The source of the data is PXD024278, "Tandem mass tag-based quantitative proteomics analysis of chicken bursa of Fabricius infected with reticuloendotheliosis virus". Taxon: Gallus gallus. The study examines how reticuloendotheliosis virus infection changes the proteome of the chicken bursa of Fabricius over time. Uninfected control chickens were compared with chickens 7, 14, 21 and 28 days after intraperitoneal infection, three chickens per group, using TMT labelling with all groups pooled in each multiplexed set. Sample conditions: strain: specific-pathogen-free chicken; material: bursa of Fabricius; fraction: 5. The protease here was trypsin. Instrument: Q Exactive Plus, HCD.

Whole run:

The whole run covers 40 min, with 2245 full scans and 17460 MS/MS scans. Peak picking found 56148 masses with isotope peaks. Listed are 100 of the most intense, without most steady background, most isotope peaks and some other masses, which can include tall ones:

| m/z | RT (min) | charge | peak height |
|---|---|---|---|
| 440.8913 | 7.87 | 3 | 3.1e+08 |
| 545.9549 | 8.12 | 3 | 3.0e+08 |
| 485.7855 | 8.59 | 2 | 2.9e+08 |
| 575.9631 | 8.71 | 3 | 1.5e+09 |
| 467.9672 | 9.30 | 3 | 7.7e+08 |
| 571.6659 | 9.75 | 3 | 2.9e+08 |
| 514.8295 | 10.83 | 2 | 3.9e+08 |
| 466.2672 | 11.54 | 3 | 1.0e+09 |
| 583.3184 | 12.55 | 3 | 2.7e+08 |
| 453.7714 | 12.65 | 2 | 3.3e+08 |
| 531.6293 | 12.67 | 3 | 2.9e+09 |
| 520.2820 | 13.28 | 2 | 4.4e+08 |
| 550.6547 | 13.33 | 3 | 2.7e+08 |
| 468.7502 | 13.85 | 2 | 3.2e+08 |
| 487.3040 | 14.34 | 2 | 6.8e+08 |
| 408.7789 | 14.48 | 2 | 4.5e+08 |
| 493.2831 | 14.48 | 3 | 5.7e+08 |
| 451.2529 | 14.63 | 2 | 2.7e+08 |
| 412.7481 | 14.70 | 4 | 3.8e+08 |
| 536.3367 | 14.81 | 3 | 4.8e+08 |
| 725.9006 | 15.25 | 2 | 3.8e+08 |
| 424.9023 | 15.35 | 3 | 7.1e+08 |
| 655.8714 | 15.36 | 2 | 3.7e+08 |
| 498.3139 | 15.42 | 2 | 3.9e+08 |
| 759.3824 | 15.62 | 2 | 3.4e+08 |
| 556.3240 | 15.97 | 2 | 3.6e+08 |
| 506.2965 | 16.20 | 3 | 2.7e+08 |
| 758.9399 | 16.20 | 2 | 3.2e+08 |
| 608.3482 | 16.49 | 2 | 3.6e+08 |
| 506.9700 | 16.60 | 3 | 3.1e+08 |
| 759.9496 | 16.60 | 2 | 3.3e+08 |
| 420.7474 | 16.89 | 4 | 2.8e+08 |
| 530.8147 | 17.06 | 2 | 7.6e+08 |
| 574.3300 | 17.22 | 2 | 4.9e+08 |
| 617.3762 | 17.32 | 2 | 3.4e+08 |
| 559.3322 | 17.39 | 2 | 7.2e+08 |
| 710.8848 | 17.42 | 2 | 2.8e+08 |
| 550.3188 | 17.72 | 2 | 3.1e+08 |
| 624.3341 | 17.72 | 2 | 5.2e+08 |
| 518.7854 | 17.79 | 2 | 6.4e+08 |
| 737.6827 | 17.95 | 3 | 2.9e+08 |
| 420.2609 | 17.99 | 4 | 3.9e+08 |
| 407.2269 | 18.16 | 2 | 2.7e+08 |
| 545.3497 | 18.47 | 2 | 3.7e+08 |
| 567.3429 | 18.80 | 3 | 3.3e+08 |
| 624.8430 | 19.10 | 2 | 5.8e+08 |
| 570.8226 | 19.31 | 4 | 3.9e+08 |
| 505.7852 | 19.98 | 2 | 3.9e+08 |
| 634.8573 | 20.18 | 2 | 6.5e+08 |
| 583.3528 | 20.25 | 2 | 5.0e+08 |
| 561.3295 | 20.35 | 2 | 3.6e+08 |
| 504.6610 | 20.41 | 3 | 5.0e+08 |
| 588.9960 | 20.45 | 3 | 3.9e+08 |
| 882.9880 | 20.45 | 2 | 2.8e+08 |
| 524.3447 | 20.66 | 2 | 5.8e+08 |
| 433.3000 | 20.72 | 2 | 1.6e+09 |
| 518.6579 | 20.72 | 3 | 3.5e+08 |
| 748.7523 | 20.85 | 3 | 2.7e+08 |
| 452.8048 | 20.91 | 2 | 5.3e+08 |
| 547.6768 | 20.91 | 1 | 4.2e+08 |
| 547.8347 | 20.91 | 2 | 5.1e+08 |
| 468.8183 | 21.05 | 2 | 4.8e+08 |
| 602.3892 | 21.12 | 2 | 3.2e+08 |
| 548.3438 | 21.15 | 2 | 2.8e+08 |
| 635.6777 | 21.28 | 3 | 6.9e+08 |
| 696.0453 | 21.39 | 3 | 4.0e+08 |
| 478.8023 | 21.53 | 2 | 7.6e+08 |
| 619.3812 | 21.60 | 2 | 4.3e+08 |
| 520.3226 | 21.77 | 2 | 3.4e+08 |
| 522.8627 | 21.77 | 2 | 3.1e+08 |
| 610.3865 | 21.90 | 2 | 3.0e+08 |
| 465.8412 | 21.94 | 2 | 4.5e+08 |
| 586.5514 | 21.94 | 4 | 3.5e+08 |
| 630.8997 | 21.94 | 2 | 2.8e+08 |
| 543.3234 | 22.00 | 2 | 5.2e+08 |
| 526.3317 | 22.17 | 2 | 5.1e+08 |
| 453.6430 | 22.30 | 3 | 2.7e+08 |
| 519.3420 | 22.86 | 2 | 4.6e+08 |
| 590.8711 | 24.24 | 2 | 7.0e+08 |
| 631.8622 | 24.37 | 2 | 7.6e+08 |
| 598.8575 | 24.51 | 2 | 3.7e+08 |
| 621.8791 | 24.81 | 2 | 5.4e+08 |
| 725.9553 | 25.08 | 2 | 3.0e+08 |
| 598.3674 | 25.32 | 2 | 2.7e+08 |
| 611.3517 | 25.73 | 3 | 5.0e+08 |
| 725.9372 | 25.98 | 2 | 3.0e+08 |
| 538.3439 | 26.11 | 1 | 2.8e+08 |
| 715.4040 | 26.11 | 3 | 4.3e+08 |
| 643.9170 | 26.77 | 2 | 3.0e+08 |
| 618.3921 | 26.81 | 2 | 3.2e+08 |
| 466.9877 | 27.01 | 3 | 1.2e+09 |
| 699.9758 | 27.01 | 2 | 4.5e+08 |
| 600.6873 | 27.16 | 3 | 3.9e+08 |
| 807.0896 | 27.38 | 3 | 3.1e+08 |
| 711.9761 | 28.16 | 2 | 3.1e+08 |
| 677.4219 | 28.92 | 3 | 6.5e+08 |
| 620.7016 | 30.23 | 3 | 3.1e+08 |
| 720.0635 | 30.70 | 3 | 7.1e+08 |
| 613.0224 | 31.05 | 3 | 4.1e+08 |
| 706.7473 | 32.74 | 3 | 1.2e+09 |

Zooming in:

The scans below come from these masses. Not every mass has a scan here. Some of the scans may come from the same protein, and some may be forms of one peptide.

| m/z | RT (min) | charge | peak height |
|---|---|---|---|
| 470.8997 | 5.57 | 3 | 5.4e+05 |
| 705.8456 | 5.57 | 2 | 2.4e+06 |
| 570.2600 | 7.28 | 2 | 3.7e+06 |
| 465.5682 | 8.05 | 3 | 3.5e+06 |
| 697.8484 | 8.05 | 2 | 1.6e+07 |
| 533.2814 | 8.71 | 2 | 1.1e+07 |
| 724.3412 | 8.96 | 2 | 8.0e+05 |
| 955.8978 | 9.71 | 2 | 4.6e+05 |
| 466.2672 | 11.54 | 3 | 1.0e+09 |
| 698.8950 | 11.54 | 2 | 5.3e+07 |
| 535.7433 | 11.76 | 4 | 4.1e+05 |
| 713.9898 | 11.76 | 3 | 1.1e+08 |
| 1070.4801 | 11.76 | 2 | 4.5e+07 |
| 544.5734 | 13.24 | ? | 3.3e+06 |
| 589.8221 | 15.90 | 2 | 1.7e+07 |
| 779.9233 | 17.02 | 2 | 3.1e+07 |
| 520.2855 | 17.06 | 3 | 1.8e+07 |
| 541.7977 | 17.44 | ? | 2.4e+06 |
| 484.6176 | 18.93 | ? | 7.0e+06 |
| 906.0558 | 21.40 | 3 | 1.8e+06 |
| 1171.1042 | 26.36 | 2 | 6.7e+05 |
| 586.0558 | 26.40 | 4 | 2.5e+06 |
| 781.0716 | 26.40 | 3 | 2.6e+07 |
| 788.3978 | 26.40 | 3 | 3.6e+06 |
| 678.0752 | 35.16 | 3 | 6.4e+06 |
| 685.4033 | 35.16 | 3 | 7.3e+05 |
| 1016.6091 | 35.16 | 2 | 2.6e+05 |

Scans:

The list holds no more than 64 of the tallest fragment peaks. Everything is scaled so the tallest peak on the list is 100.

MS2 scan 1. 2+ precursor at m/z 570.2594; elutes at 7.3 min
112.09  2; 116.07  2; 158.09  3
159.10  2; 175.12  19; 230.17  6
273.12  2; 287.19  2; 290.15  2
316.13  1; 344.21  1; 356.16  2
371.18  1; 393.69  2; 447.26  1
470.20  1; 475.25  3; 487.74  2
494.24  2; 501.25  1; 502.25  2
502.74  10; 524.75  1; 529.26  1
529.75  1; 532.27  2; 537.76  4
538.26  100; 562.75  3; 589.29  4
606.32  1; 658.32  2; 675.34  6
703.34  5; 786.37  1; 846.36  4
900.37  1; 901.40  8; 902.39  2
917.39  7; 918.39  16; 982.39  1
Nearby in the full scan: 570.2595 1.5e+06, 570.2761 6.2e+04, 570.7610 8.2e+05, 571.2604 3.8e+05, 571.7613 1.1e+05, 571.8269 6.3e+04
Sequences that fit:
1. (tmt)-GGMGGNM(ox)DR 99%
What each peak is:
mz,ion
175.12,y1 +R
290.15,y2 +D
287.19,b1 +(tmt)-G
344.21,b2 +G
475.25,b3 +M
532.27,b4 +G
589.29,b5 +G
703.34,b6 +N
158.09,y1-NH3
273.12,y2-NH3
786.37,b7-CH4SO
901.40,b8-CH4SO
447.26,a3
675.34,a6
538.26,parent-CH4SO(2+)
112.09,imm R-NH3
230.17,whole tag

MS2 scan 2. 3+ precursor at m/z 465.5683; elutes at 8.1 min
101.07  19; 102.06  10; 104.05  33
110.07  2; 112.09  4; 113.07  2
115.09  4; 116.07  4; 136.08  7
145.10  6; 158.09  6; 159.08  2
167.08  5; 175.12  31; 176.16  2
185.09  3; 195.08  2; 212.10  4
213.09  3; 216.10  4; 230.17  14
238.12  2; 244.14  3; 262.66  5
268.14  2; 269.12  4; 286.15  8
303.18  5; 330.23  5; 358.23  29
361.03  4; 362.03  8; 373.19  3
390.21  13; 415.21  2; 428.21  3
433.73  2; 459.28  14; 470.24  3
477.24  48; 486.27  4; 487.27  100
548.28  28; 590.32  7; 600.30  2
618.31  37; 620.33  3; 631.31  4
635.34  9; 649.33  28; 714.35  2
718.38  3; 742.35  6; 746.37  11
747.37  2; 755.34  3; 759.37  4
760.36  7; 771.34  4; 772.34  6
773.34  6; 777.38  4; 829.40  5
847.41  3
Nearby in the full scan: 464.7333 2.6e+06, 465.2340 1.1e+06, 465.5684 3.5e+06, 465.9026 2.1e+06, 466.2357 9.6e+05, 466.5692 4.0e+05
Sequences that fit:
1. (tmt)-QEMQTASSQR 99%
What each peak is:
mz,ion
175.12,y1 +R
303.18,y2 +Q
390.21,y3 +S
477.24,y4 +S
548.28,y5 +A
649.33,y6 +T
777.38,y7 +Q
358.23,b1 +(tmt)-Q
487.27,b2 +E
618.31,b3 +M
746.37,b4 +Q
158.09,y1-NH3
286.15,y2-NH3
373.19,y3-NH3
631.31,y6-H2O
759.37,y7-H2O
760.36,y7-NH3
470.24,b2-NH3
600.30,b3-H2O
829.40,b5-H2O
330.23,a1
459.28,a2
590.32,a3
718.38,a4
159.08,internal-AS
216.10,internal-SQ
101.07,imm Q
102.06,imm E
104.05,imm M
112.09,imm R-NH3
230.17,whole tag

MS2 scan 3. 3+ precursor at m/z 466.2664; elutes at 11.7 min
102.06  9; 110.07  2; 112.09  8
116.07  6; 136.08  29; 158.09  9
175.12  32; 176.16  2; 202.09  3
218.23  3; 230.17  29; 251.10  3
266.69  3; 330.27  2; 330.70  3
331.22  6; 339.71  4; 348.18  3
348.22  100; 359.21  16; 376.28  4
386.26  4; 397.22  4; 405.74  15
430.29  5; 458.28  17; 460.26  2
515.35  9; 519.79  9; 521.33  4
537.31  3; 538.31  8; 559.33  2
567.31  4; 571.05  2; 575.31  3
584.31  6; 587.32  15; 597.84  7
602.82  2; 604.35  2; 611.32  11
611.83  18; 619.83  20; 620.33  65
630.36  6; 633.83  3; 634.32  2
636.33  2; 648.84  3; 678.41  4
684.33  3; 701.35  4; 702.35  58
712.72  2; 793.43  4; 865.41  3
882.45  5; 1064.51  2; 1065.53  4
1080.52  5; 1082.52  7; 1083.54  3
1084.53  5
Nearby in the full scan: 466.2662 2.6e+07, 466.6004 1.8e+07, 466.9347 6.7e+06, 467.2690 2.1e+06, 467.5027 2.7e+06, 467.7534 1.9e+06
Sequences that fit:
1. (tmt)-EVEDYK(tmt)R 99%
What each peak is:
mz,ion
175.12,y1 +R
266.69,y2(2+) +K(tmt)
348.22,y3(2+) +Y
405.74,y4(2+) +D
519.79,y6(2+) +VE
359.21,b1 +(tmt)-E
458.28,b2 +V
587.32,b3 +E
702.35,b4 +D
865.41,b5 +Y
158.09,y1-NH3
515.35,y2-NH3
678.41,y3-NH3
339.71,y3-NH3(2+)
793.43,y4-NH3
397.22,y4-NH3(2+)
684.33,b4-H2O
331.22,a1
430.29,a2
559.33,a3
460.26,parent-H2O(3+)
102.06,imm E
112.09,imm R-NH3
136.08,imm Y
230.17,whole tag

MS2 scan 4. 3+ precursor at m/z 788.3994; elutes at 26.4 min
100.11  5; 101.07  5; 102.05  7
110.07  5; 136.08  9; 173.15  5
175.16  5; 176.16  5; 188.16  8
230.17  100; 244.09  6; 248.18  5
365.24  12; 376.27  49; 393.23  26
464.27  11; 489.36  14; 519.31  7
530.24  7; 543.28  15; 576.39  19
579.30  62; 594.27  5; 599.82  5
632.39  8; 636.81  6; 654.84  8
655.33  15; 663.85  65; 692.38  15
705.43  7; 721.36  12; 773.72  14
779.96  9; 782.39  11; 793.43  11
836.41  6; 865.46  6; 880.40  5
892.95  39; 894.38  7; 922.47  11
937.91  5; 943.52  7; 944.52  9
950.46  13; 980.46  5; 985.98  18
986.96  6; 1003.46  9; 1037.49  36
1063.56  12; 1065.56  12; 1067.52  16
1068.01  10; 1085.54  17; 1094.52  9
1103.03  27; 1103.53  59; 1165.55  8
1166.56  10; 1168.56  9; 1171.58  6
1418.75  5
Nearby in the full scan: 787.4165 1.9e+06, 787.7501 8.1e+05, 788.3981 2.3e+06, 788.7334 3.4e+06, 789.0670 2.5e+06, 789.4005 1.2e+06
Sequences that fit: no confident match

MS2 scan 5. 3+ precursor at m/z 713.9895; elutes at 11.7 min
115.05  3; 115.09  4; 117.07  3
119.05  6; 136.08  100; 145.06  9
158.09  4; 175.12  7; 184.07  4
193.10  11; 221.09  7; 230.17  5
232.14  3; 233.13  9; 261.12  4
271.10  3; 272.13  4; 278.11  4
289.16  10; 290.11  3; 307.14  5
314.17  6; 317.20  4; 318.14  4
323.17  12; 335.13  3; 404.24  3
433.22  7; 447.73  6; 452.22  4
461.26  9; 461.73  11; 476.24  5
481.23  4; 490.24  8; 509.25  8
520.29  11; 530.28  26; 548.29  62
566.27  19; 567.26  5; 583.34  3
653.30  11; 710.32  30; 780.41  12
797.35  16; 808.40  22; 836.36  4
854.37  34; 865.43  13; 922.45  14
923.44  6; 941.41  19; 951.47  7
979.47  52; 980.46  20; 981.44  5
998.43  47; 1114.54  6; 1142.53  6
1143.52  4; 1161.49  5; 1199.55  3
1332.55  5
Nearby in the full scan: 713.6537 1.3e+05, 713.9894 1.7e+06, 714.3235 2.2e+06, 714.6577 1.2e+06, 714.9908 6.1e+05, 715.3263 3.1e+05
Sequences that fit:
1. (tmt)-SSGSPYGGGYGSGSGSGGYGGR 99%
What each peak is:
mz,ion
175.12,y1 +R
232.14,y2 +G
289.16,y3 +G
452.22,y4 +Y
509.25,y5 +G
566.27,y6 +G
653.30,y7 +S
710.32,y8 +G
797.35,y9 +S
854.37,y10 +G
941.41,y11 +S
998.43,y12 +G
1161.49,y13 +Y
1332.55,y16 +GGG
317.20,b1 +(tmt)-S
404.24,b2 +S
461.26,b3 +G
548.29,b4 +S
808.40,b6 +PY
865.43,b7 +G
922.45,b8 +G
979.47,b9 +G
1142.53,b10 +Y
1199.55,b11 +G
158.09,y1-NH3
272.13,y3-NH3
318.14,y7-H2O(2+)
836.36,y10-H2O
530.28,b4-H2O
520.29,a4
780.41,a6
951.47,a9
1114.54,a10
115.05,internal-GG
117.07,internal-SG-CO
145.06,internal-SG
193.10,internal-YG-CO
221.09,internal-YG
233.13,internal-PY-CO
261.12,internal-PY
278.11,internal-YGG
335.13,internal-YGGG
136.08,imm Y
230.17,whole tag

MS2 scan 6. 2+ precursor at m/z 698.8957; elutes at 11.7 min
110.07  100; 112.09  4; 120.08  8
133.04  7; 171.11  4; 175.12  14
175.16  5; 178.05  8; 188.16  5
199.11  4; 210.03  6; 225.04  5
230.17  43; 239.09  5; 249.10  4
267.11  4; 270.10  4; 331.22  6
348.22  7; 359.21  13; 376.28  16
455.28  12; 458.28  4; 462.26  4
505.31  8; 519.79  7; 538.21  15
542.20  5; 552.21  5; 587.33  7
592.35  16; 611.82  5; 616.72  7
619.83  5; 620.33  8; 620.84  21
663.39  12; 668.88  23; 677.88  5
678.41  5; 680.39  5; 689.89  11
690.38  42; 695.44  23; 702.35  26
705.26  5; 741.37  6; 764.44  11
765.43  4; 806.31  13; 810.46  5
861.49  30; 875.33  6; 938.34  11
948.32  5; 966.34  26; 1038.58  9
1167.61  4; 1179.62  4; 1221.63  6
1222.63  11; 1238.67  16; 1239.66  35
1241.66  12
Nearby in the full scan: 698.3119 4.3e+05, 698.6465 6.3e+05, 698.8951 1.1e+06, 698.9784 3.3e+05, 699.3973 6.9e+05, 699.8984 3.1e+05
Same neutral mass as scan 3, in a different charge state and at about the same time. Shared peaks include that scan's b1, b2, b3, b4, y1 and y6(2+).
Sequences that fit:
1. (tmt)-EVEDYK(tmt)R 98%
What each peak is:
mz,ion
175.12,y1 +R
695.44,y3 +YK(tmt)
810.46,y4 +D
1038.58,y6 +VE
519.79,y6(2+)
359.21,b1 +(tmt)-E
458.28,b2 +V
587.33,b3 +E
702.35,b4 +D
678.41,y3-NH3
331.22,a1
689.89,parent-H2O(2+)
690.38,parent-NH3(2+)
112.09,imm R-NH3
230.17,whole tag

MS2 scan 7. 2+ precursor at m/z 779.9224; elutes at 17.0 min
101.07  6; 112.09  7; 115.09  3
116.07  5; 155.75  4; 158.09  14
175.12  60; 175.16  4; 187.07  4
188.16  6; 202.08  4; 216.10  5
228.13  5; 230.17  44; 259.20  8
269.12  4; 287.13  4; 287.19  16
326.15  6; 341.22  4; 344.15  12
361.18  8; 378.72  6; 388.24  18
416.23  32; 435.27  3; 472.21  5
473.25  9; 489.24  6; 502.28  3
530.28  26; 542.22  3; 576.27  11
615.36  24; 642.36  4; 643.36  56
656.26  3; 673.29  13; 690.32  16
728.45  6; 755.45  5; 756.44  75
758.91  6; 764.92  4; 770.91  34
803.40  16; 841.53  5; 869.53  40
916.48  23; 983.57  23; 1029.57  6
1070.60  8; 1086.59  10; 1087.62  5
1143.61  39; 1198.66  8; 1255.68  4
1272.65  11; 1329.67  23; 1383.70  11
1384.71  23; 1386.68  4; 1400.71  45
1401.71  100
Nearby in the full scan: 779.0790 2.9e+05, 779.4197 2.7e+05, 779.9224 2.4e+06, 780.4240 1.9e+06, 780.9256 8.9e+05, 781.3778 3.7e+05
Sequences that fit:
1. (tmt)-GEGGILINSQGER 99%
What each peak is:
mz,ion
175.12,y1 +R
361.18,y3 +GE
489.24,y4 +Q
576.27,y5 +S
690.32,y6 +N
803.40,y7 +I
916.48,y8 +L
1029.57,y9 +I
1086.59,y10 +G
1143.61,y11 +G
1272.65,y12 +E
287.19,b1 +(tmt)-G
416.23,b2 +E
473.25,b3 +G
530.28,b4 +G
643.36,b5 +I
756.44,b6 +L
869.53,b7 +I
983.57,b8 +N
1070.60,b9 +S
1198.66,b10 +Q
1255.68,b11 +G
158.09,y1-NH3
287.13,y2-NH3
344.15,y3-NH3
472.21,y4-NH3
673.29,y6-NH3
259.20,a1
388.24,a2
502.28,a4
615.36,a5
728.45,a6
841.53,a7
770.91,parent-H2O(2+)
187.07,internal-EG
202.08,internal-NS
216.10,internal-SQ
228.13,internal-IN
341.22,internal-LIN
101.07,imm Q
112.09,imm R-NH3
230.17,whole tag

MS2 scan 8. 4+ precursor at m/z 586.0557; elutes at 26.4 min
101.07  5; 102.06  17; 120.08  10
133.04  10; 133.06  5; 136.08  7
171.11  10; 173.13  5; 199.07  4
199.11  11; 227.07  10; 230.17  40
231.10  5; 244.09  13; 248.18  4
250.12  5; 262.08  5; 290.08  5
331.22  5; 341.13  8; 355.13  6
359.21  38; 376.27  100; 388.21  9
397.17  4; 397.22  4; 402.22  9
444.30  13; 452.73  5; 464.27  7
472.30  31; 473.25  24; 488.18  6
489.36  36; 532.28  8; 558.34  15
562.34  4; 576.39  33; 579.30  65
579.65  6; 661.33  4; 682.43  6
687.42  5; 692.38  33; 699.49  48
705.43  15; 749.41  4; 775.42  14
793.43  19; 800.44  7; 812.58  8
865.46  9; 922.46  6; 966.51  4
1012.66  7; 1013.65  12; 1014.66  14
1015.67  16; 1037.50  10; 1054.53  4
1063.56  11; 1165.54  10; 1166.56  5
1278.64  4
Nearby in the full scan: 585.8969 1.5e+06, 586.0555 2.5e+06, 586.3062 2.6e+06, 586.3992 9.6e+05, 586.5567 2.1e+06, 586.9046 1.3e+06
Sequences that fit:
1. (tmt)-YADLTEDQLPTC(cam)ESLK(tmt) 99%
What each peak is:
mz,ion
376.27,y1 +K(tmt)
489.36,y2 +L
576.39,y3 +S
705.43,y4 +E
865.46,y5 +C(cam)
966.51,y6 +T
1063.56,y7 +P
532.28,y7(2+)
464.27,b2 +(tmt)-YA
579.30,b3 +D
692.38,b4 +L
793.43,b5 +T
922.46,b6 +E
1037.50,b7 +D
1278.64,b9 +QL
687.42,y4-H2O
775.42,b5-H2O
171.11,internal-PT-CO
199.11,internal-PT
231.10,internal-TE
244.09,internal-DQ
262.08,internal-TC(cam)
290.08,internal-C(cam)E
488.18,internal-PTC(cam)E
101.07,imm Q
102.06,imm E
133.04,imm C(cam)
136.08,imm Y
230.17,whole tag

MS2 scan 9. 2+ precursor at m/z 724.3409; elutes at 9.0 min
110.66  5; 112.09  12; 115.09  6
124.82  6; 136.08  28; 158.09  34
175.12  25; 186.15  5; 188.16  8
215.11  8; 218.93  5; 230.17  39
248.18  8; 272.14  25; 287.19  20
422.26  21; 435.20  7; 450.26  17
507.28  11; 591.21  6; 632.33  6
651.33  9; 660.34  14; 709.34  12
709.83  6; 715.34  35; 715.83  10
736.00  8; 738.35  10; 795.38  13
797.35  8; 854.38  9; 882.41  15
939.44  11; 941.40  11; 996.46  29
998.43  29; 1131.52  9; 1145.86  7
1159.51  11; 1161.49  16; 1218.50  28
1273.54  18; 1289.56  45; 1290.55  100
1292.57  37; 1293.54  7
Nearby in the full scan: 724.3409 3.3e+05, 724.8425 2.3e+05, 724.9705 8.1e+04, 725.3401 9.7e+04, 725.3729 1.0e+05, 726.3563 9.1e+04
Against scan 5, the neutral mass is about 692.28 Da lighter. Recurring here: that scan's y1, y9, y10, y11, y12 and y13. Shifted by that mass: that scan's b9 to 287.19 (b1 here), b10 to 450.26 (b2 here), b11 to 507.28 (b3 here).
Sequences that fit:
1. (tmt)-GYGSGSGSGGYGGR 99%
What each peak is:
mz,ion
175.12,y1 +R
797.35,y9
854.38,y10 +G
941.40,y11 +S
998.43,y12 +G
1161.49,y13 +Y
287.19,b1 +(tmt)-G
450.26,b2 +Y
507.28,b3 +G
651.33,b5 +SG
738.35,b6 +S
795.38,b7 +G
882.41,b8 +S
939.44,b9 +G
996.46,b10 +G
1159.51,b11 +Y
1273.54,b13 +GG
158.09,y1-NH3
215.11,y2-NH3
272.14,y3-NH3
435.20,y4-NH3
422.26,a2
1131.52,a11
715.34,parent-H2O(2+)
715.83,parent-NH3(2+)
112.09,imm R-NH3
136.08,imm Y
230.17,whole tag

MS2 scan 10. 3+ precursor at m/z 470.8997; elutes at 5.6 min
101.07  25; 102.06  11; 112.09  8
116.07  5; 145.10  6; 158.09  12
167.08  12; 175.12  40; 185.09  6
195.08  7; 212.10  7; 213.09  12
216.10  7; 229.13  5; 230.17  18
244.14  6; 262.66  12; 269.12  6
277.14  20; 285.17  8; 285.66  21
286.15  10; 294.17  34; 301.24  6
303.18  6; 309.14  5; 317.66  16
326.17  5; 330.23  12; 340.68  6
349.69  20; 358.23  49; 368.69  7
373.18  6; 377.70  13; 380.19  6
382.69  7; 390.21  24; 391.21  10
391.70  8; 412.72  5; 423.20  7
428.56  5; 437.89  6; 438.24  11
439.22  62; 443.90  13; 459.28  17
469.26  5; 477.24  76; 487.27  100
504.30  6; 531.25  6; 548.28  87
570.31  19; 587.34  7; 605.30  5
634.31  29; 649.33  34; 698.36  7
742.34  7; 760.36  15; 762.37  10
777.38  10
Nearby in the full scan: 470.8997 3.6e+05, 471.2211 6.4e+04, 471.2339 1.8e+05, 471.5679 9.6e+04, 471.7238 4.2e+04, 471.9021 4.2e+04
Against scan 2, the neutral mass is about 15.99 Da heavier. The peaks in common include that scan's b2, y1, y2, y3, y4, y5, y6 and y7. Shifted by that mass: scan 2's b3 to 634.31.
Sequences that fit:
1. (tmt)-QEM(ox)QTASSQR 99%
What each peak is:
mz,ion
175.12,y1 +R
303.18,y2 +Q
390.21,y3 +S
477.24,y4 +S
548.28,y5 +A
649.33,y6 +T
777.38,y7 +Q
358.23,b1 +(tmt)-Q
487.27,b2 +E
634.31,b3 +M(ox)
158.09,y1-NH3
285.17,y2-H2O
286.15,y2-NH3
373.18,y3-NH3
531.25,y5-NH3
760.36,y7-NH3
380.19,y7-H2O(2+)
469.26,b2-H2O
570.31,b3-CH4SO
698.36,b4-CH4SO
330.23,a1
459.28,a2
216.10,internal-SQ
101.07,imm Q
102.06,imm E
112.09,imm R-NH3
230.17,whole tag

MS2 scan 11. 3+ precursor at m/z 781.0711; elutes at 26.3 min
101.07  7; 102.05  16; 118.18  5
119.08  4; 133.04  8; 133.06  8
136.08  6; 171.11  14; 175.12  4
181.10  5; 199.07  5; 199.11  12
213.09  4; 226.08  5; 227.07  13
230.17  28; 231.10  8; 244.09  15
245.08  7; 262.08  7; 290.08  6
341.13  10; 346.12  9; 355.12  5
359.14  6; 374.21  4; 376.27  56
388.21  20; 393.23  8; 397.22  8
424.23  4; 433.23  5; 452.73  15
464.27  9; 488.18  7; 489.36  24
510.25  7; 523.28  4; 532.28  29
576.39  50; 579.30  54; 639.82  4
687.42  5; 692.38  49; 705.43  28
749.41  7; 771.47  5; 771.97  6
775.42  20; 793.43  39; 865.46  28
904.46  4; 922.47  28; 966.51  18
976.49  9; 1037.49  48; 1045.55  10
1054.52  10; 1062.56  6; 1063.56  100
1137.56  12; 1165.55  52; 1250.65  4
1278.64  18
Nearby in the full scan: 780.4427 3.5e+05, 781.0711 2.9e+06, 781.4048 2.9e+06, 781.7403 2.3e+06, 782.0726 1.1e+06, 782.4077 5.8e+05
The same neutral mass as scan 8, in a different charge state and at about the same time. Recurring here: that scan's y1, y2, y3, y4, y5, y6, y7 and y7(2+).
Sequences that fit:
1. (tmt)-YADLTEDQLPTC(cam)ESLK(tmt) 99%
What each peak is:
mz,ion
376.27,y1 +K(tmt)
489.36,y2 +L
576.39,y3 +S
705.43,y4 +E
865.46,y5 +C(cam)
433.23,y5(2+)
966.51,y6 +T
1063.56,y7 +P
532.28,y7(2+)
393.23,b1 +(tmt)-Y
464.27,b2 +A
579.30,b3 +D
692.38,b4 +L
793.43,b5 +T
922.47,b6 +E
1037.49,b7 +D
1165.55,b8 +Q
1278.64,b9 +L
687.42,y4-H2O
424.23,y5-H2O(2+)
1045.55,y7-H2O
523.28,y7-H2O(2+)
775.42,b5-H2O
904.46,b6-H2O
1137.56,a8
1250.65,a9
171.11,internal-PT-CO
181.10,internal-PT-H2O
199.11,internal-PT
213.09,internal-TE-H2O
227.07,internal-ED-H2O
231.10,internal-TE
244.09,internal-DQ
245.08,internal-ED
290.08,internal-C(cam)E
341.13,internal-PTC(cam)-H2O
346.12,internal-TED
359.14,internal-PTC(cam)
488.18,internal-PTC(cam)E
101.07,imm Q
102.05,imm E
133.04,imm C(cam)
136.08,imm Y
230.17,whole tag

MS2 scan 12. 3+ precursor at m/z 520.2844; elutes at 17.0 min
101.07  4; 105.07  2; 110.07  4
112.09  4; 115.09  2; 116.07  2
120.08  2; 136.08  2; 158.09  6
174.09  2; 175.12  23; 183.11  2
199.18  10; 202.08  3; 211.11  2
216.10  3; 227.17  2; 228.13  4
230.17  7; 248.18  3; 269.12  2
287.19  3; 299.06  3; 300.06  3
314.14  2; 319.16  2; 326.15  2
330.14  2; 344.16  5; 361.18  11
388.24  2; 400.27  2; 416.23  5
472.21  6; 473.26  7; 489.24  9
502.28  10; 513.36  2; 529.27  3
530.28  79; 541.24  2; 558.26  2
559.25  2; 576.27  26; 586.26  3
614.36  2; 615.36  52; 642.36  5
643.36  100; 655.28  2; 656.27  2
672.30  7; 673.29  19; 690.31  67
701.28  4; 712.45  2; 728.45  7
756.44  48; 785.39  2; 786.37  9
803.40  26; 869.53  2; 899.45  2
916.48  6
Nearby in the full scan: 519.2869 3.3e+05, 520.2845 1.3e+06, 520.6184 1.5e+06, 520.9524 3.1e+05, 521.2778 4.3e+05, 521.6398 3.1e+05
The same neutral mass as scan 7, at another charge and at about the same time. Shared peaks include scan 7's b7, y1, y3, y4, y5, y6, y7 and y8.
Sequences that fit:
1. (tmt)-GEGGILINSQGER 99%
What each peak is:
mz,ion
175.12,y1 +R
361.18,y3 +GE
489.24,y4 +Q
576.27,y5 +S
690.31,y6 +N
803.40,y7 +I
916.48,y8 +L
287.19,b1 +(tmt)-G
416.23,b2 +E
473.26,b3 +G
530.28,b4 +G
643.36,b5 +I
756.44,b6 +L
869.53,b7 +I
158.09,y1-NH3
344.16,y3-NH3
472.21,y4-NH3
558.26,y5-H2O
559.25,y5-NH3
672.30,y6-H2O
673.29,y6-NH3
785.39,y7-H2O
786.37,y7-NH3
899.45,y8-NH3
388.24,a2
502.28,a4
615.36,a5
728.45,a6
174.09,internal-NS-CO
199.18,internal-IL-CO
202.08,internal-NS
216.10,internal-SQ
227.17,internal-IL
228.13,internal-IN
330.14,internal-NSQ
101.07,imm Q
112.09,imm R-NH3
230.17,whole tag

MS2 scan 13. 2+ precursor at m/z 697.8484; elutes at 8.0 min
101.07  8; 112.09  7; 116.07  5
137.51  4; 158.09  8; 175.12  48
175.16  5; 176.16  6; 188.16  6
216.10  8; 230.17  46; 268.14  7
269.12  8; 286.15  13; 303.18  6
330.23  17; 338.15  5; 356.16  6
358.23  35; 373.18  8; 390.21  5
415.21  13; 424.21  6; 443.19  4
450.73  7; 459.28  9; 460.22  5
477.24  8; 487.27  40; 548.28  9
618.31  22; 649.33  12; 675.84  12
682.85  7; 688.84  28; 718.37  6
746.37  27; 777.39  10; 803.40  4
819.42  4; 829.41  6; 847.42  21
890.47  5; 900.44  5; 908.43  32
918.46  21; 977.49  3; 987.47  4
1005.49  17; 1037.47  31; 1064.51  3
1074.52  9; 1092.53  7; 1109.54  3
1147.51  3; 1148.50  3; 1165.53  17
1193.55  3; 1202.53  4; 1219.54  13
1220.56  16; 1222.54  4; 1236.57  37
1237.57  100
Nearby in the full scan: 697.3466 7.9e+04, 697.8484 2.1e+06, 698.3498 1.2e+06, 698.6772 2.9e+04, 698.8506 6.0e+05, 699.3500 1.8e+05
Same neutral mass as scan 2, at another charge and at about the same time. The peaks in common include that scan's b4, y1, y2, y3, y4, y5, y6 and y7.
Sequences that fit:
1. (tmt)-QEMQTASSQR 99%
What each peak is:
mz,ion
175.12,y1 +R
303.18,y2 +Q
390.21,y3 +S
477.24,y4 +S
548.28,y5 +A
649.33,y6 +T
777.39,y7 +Q
908.43,y8 +M
1037.47,y9 +E
358.23,b1 +(tmt)-Q
487.27,b2 +E
618.31,b3 +M
746.37,b4 +Q
847.42,b5 +T
918.46,b6 +A
1005.49,b7 +S
1092.53,b8 +S
158.09,y1-NH3
286.15,y2-NH3
373.18,y3-NH3
460.22,y4-NH3
829.41,b5-H2O
900.44,b6-H2O
1074.52,b8-H2O
330.23,a1
459.28,a2
718.37,a4
819.42,a5
977.49,a7
688.84,parent-H2O(2+)
216.10,internal-SQ
101.07,imm Q
112.09,imm R-NH3
230.17,whole tag

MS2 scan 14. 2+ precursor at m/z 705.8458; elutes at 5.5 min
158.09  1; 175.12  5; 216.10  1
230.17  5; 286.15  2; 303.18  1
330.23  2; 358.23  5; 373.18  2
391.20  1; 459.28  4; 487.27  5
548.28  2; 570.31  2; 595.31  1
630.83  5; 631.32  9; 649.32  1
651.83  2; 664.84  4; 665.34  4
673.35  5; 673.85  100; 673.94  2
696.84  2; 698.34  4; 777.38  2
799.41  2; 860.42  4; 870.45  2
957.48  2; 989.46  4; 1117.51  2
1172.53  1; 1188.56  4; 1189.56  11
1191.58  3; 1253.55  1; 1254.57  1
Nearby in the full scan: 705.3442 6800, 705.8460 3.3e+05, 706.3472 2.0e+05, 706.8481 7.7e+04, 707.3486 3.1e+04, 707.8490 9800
Same neutral mass as scan 10, in a different charge state and at about the same time. Recurring here: that scan's b1, b2, y1, y2, y5, y6 and y7.
Sequences that fit:
1. (tmt)-QEM(ox)QTASSQR 95%
What each peak is:
mz,ion
175.12,y1 +R
303.18,y2 +Q
548.28,y5 +ASS
649.32,y6 +T
777.38,y7 +Q
358.23,b1 +(tmt)-Q
487.27,b2 +E
158.09,y1-NH3
286.15,y2-NH3
373.18,y3-NH3
631.32,y6-H2O
860.42,y8-CH4SO
989.46,y9-CH4SO
570.31,b3-CH4SO
799.41,b5-CH4SO
870.45,b6-CH4SO
957.48,b7-CH4SO
330.23,a1
459.28,a2
673.85,parent-CH4SO(2+)
696.84,parent-H2O(2+)
230.17,whole tag

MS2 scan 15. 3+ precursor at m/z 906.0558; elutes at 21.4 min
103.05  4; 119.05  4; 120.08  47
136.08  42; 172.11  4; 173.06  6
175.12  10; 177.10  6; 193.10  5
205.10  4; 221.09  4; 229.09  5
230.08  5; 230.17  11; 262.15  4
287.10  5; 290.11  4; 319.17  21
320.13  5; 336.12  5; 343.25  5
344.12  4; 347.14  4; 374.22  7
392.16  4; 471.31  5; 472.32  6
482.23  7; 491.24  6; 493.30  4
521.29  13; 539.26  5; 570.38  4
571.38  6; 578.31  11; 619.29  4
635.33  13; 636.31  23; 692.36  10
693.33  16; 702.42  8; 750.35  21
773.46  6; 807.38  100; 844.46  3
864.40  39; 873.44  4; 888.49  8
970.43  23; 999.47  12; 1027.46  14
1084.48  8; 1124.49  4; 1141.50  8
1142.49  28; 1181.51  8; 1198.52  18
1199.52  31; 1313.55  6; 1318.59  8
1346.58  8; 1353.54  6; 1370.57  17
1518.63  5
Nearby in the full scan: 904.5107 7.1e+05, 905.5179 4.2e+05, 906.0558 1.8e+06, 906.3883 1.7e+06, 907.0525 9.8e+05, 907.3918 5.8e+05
Sequences that fit:
1. (tmt)-GSFGGGDGYN(deam)GFGDGGNYGGGPGYGSR 99%
What each peak is:
mz,ion
175.12,y1 +R
262.15,y2 +S
319.17,y3 +G
482.23,y4 +Y
539.26,y5 +G
636.31,y6 +P
693.33,y7 +G
750.35,y8 +G
970.43,y10 +YG
1084.48,y11 +N
1141.50,y12 +G
1198.52,y13 +G
1313.55,y14 +D
1370.57,y15 +G
374.22,b2 +(tmt)-GS
521.29,b3 +F
578.31,b4 +G
635.33,b5 +G
692.36,b6 +G
807.38,b7 +D
864.40,b8 +G
1027.46,b9 +Y
1142.49,b10 +N(deam)
1199.52,b11 +G
1346.58,b12 +F
1518.63,b14 +GD
619.29,y6-NH3
1353.54,y15-NH3
1124.49,b10-H2O
1181.51,b11-H2O
493.30,a3
999.47,a9
1318.59,a12
173.06,internal-GD
177.10,internal-FG-CO
193.10,internal-GY-CO
205.10,internal-FG
221.09,internal-GY
229.09,internal-GGN
230.08,internal-GGD
287.10,internal-GGGD
320.13,internal-N(deam)GF
336.12,internal-DGY
344.12,internal-DGGN
392.16,internal-GGNY
120.08,imm F
136.08,imm Y
230.17,whole tag

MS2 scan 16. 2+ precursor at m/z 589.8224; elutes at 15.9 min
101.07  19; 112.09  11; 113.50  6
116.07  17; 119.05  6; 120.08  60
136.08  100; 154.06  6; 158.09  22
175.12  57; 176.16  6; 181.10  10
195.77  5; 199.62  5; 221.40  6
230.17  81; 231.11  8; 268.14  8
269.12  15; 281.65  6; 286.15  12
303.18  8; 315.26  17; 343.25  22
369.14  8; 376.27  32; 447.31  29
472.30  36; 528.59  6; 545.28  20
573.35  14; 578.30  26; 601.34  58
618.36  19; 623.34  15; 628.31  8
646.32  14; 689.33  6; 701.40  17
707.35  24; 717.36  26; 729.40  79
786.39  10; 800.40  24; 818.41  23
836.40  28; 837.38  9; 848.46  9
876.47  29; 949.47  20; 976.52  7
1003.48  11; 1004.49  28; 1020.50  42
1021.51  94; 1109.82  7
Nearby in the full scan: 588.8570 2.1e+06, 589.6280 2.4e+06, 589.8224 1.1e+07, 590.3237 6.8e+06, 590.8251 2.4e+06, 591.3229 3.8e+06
Sequences that fit:
1. (tmt)-LEEQFQR 99%
What each peak is:
mz,ion
175.12,y1 +R
303.18,y2 +Q
578.30,y4 +QF
707.35,y5 +E
836.40,y6 +E
343.25,b1 +(tmt)-L
472.30,b2 +E
601.34,b3 +E
729.40,b4 +Q
876.47,b5 +F
158.09,y1-NH3
286.15,y2-NH3
689.33,y5-H2O
315.26,a1
573.35,a3
701.40,a4
101.07,imm Q
112.09,imm R-NH3
120.08,imm F
230.17,whole tag

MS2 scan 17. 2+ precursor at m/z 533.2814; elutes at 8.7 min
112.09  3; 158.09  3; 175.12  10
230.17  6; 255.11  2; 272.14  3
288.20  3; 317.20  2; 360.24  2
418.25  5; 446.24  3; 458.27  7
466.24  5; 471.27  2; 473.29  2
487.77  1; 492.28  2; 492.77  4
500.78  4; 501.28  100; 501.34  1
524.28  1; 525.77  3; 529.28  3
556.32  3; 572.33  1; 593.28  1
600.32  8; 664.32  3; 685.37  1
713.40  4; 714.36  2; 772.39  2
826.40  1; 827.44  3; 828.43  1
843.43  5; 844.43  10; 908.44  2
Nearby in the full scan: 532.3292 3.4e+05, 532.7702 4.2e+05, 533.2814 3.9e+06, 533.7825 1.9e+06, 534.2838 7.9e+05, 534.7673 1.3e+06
Sequences that fit:
1. (tmt)-SEM(ox)ALNR 90%
What each peak is:
mz,ion
175.12,y1 +R
473.29,y4 +ALN
317.20,b1 +(tmt)-S
446.24,b2 +E
593.28,b3 +M(ox)
664.32,b4 +A
158.09,y1-NH3
272.14,y2-NH3
556.32,y5-CH4SO
529.28,b3-CH4SO
600.32,b4-CH4SO
713.40,b5-CH4SO
418.25,a2
501.28,parent-CH4SO(2+)
524.28,parent-H2O(2+)
112.09,imm R-NH3
230.17,whole tag

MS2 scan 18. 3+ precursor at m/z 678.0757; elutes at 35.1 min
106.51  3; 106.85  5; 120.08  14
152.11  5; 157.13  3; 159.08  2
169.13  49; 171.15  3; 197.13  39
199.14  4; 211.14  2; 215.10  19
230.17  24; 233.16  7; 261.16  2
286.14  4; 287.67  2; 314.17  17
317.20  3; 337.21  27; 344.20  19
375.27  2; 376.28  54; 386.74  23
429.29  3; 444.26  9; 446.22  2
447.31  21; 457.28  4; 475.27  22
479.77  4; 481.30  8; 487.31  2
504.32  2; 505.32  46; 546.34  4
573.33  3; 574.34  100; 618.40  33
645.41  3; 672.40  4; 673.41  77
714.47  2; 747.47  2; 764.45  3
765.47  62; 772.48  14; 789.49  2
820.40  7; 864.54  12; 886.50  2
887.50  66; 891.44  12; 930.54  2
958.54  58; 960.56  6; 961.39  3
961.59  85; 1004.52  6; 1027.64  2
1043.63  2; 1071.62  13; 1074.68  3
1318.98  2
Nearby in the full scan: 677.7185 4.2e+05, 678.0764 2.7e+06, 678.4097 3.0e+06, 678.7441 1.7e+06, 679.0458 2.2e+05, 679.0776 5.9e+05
Sequences that fit:
1. (tmt)-SSAVVVDAIPVFLEK(tmt) 99%
What each peak is:
mz,ion
376.28,y1 +K(tmt)
505.32,y2 +E
618.40,y3 +L
765.47,y4 +F
864.54,y5 +V
961.59,y6 +P
481.30,y6(2+)
1074.68,y7 +I
317.20,b1 +(tmt)-S
475.27,b3 +SA
574.34,b4 +V
673.41,b5 +V
772.48,b6 +V
887.50,b7 +D
958.54,b8 +A
1071.62,b9 +I
487.31,y2-H2O
546.34,a4
645.41,a5
930.54,a8
1043.63,a9
672.40,parent-NH3(3+)
159.08,internal-SA
169.13,internal-PV-CO
171.15,internal-VV-CO
197.13,internal-PV
199.14,internal-VV
211.14,internal-IP
215.10,internal-VD
233.16,internal-FL-CO
261.16,internal-FL
286.14,internal-VDA
314.17,internal-VVD
344.20,internal-PVF
120.08,imm F
230.17,whole tag

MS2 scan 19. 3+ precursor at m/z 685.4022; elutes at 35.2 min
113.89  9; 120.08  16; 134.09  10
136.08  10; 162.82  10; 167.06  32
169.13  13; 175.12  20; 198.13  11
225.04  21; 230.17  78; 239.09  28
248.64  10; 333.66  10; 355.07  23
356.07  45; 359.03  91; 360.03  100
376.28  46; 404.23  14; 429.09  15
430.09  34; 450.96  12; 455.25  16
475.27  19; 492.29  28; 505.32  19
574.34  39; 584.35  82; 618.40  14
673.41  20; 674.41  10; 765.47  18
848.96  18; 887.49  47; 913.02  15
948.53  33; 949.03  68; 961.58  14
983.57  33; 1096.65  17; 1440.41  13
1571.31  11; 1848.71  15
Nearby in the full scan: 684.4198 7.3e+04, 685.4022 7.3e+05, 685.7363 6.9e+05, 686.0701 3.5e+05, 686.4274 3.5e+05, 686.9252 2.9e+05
Sequences that fit: no confident match

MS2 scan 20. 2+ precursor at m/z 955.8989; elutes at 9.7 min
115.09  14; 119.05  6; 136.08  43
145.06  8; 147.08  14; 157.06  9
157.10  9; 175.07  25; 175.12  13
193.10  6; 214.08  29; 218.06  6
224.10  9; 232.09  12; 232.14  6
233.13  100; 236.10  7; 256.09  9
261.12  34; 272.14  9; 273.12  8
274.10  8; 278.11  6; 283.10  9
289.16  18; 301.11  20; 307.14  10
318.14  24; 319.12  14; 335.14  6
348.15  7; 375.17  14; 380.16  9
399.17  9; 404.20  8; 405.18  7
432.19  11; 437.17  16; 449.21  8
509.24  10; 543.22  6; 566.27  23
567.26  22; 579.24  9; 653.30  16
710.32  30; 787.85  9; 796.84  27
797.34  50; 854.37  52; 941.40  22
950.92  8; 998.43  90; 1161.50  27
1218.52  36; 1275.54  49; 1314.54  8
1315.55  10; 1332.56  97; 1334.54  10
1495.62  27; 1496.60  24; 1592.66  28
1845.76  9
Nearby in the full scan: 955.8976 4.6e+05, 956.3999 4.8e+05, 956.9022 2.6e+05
Compared with scan 5, this peptide measures about 229.16 Da lighter. The peaks in common include scan 5's y7, y8, y9, y10, y11, y12, y13 and y16. Shifted by that mass: that scan's b2 to 175.07, b3 to 232.09, b4 to 319.12, b6 to 579.24.
Sequences that fit:
1. SSGSPYGGGYGSGSGSGGYGGR 99%
What each peak is:
mz,ion
175.12,y1 +R
232.14,y2 +G
289.16,y3 +G
509.24,y5 +GY
566.27,y6 +G
653.30,y7 +S
710.32,y8 +G
797.34,y9 +S
854.37,y10 +G
941.40,y11 +S
998.43,y12 +G
1161.50,y13 +Y
1218.52,y14 +G
1275.54,y15 +G
1332.56,y16 +G
1495.62,y17 +Y
1592.66,y18 +P
796.84,y18(2+)
175.07,b2 +SS
232.09,b3 +G
319.12,b4 +S
579.24,b6 +PY
272.14,y3-NH3
1314.54,y16-H2O
787.85,y18-H2O(2+)
157.06,b2-H2O
214.08,b3-H2O
301.11,b4-H2O
147.08,a2
145.06,internal-SG
233.13,internal-PY-CO
261.12,internal-PY
278.11,internal-YGG
318.14,internal-PYG
335.14,internal-YGGG
348.15,internal-SPY
375.17,internal-PYGG
405.18,internal-GSPY
432.19,internal-PYGGG
136.08,imm Y
1315.55,y16-H2O M+1

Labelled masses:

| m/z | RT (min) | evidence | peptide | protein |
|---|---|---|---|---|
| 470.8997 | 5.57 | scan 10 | (tmt)-QEM(ox)QTASSQR | HNRNPA3 |
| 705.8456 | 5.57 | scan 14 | (tmt)-QEM(ox)QTASSQR | HNRNPA3 |
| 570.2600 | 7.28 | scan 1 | (tmt)-GGMGGNM(ox)DR | MYEF2 |
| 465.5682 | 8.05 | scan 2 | (tmt)-QEMQTASSQR | HNRNPA3 |
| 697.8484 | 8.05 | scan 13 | (tmt)-QEMQTASSQR | HNRNPA3 |
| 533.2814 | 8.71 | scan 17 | (tmt)-SEM(ox)ALNR | MYEF2 |
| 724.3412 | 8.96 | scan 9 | (tmt)-GYGSGSGSGGYGGR | HNRNPA3 |
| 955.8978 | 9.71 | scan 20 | SSGSPYGGGYGSGSGSGGYGGR | HNRNPA3 |
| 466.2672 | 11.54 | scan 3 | (tmt)-EVEDYK(tmt)R | HNRNPA3 |
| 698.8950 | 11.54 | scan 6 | (tmt)-EVEDYK(tmt)R | HNRNPA3 |
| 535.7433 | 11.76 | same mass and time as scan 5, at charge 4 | (tmt)-SSGSPYGGGYGSGSGSGGYGGR | HNRNPA3 |
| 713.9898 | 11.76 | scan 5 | (tmt)-SSGSPYGGGYGSGSGSGGYGGR | HNRNPA3 |
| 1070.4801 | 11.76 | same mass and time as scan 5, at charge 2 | (tmt)-SSGSPYGGGYGSGSGSGGYGGR | HNRNPA3 |
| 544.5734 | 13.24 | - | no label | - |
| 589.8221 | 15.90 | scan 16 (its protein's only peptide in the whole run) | (tmt)-LEEQFQR | UTP18 (rests on one peptide) |
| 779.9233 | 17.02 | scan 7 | (tmt)-GEGGILINSQGER | SDHA |
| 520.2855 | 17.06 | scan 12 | (tmt)-GEGGILINSQGER | SDHA |
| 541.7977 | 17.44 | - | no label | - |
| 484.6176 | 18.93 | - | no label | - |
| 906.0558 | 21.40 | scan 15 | (tmt)-GSFGGGDGYN(deam)GFGDGGNYGGGPGYGSR | HNRNPA3 |
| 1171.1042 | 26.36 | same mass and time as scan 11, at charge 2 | (tmt)-YADLTEDQLPTC(cam)ESLK(tmt) | PGAM1 |
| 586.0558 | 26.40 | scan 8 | (tmt)-YADLTEDQLPTC(cam)ESLK(tmt) | PGAM1 |
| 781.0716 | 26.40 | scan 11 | (tmt)-YADLTEDQLPTC(cam)ESLK(tmt) | PGAM1 |
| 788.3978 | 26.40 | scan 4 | no label | - |
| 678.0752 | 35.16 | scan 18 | (tmt)-SSAVVVDAIPVFLEK(tmt) | TRIP12 |
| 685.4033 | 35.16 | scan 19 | no label | - |
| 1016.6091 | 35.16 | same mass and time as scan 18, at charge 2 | (tmt)-SSAVVVDAIPVFLEK(tmt) | TRIP12 |

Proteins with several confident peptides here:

- Scans 1 and 17: 2 peptides of Myelin expression factor 2 (MYEF2, A0A8V0Z5S9). These scans cover residues 430-438 and 443-449 of its 621 residues.
- Scans 2, 3, 5, 6, 9, 10, 13, 14, 15 and 20: 5 peptides of Heterogeneous nuclear ribonucleoprotein A3 (HNRNPA3, A0A8V0ZQZ3). These scans cover residues 9-15, 203-212, 262-288 and 360-381 of its 383 residues.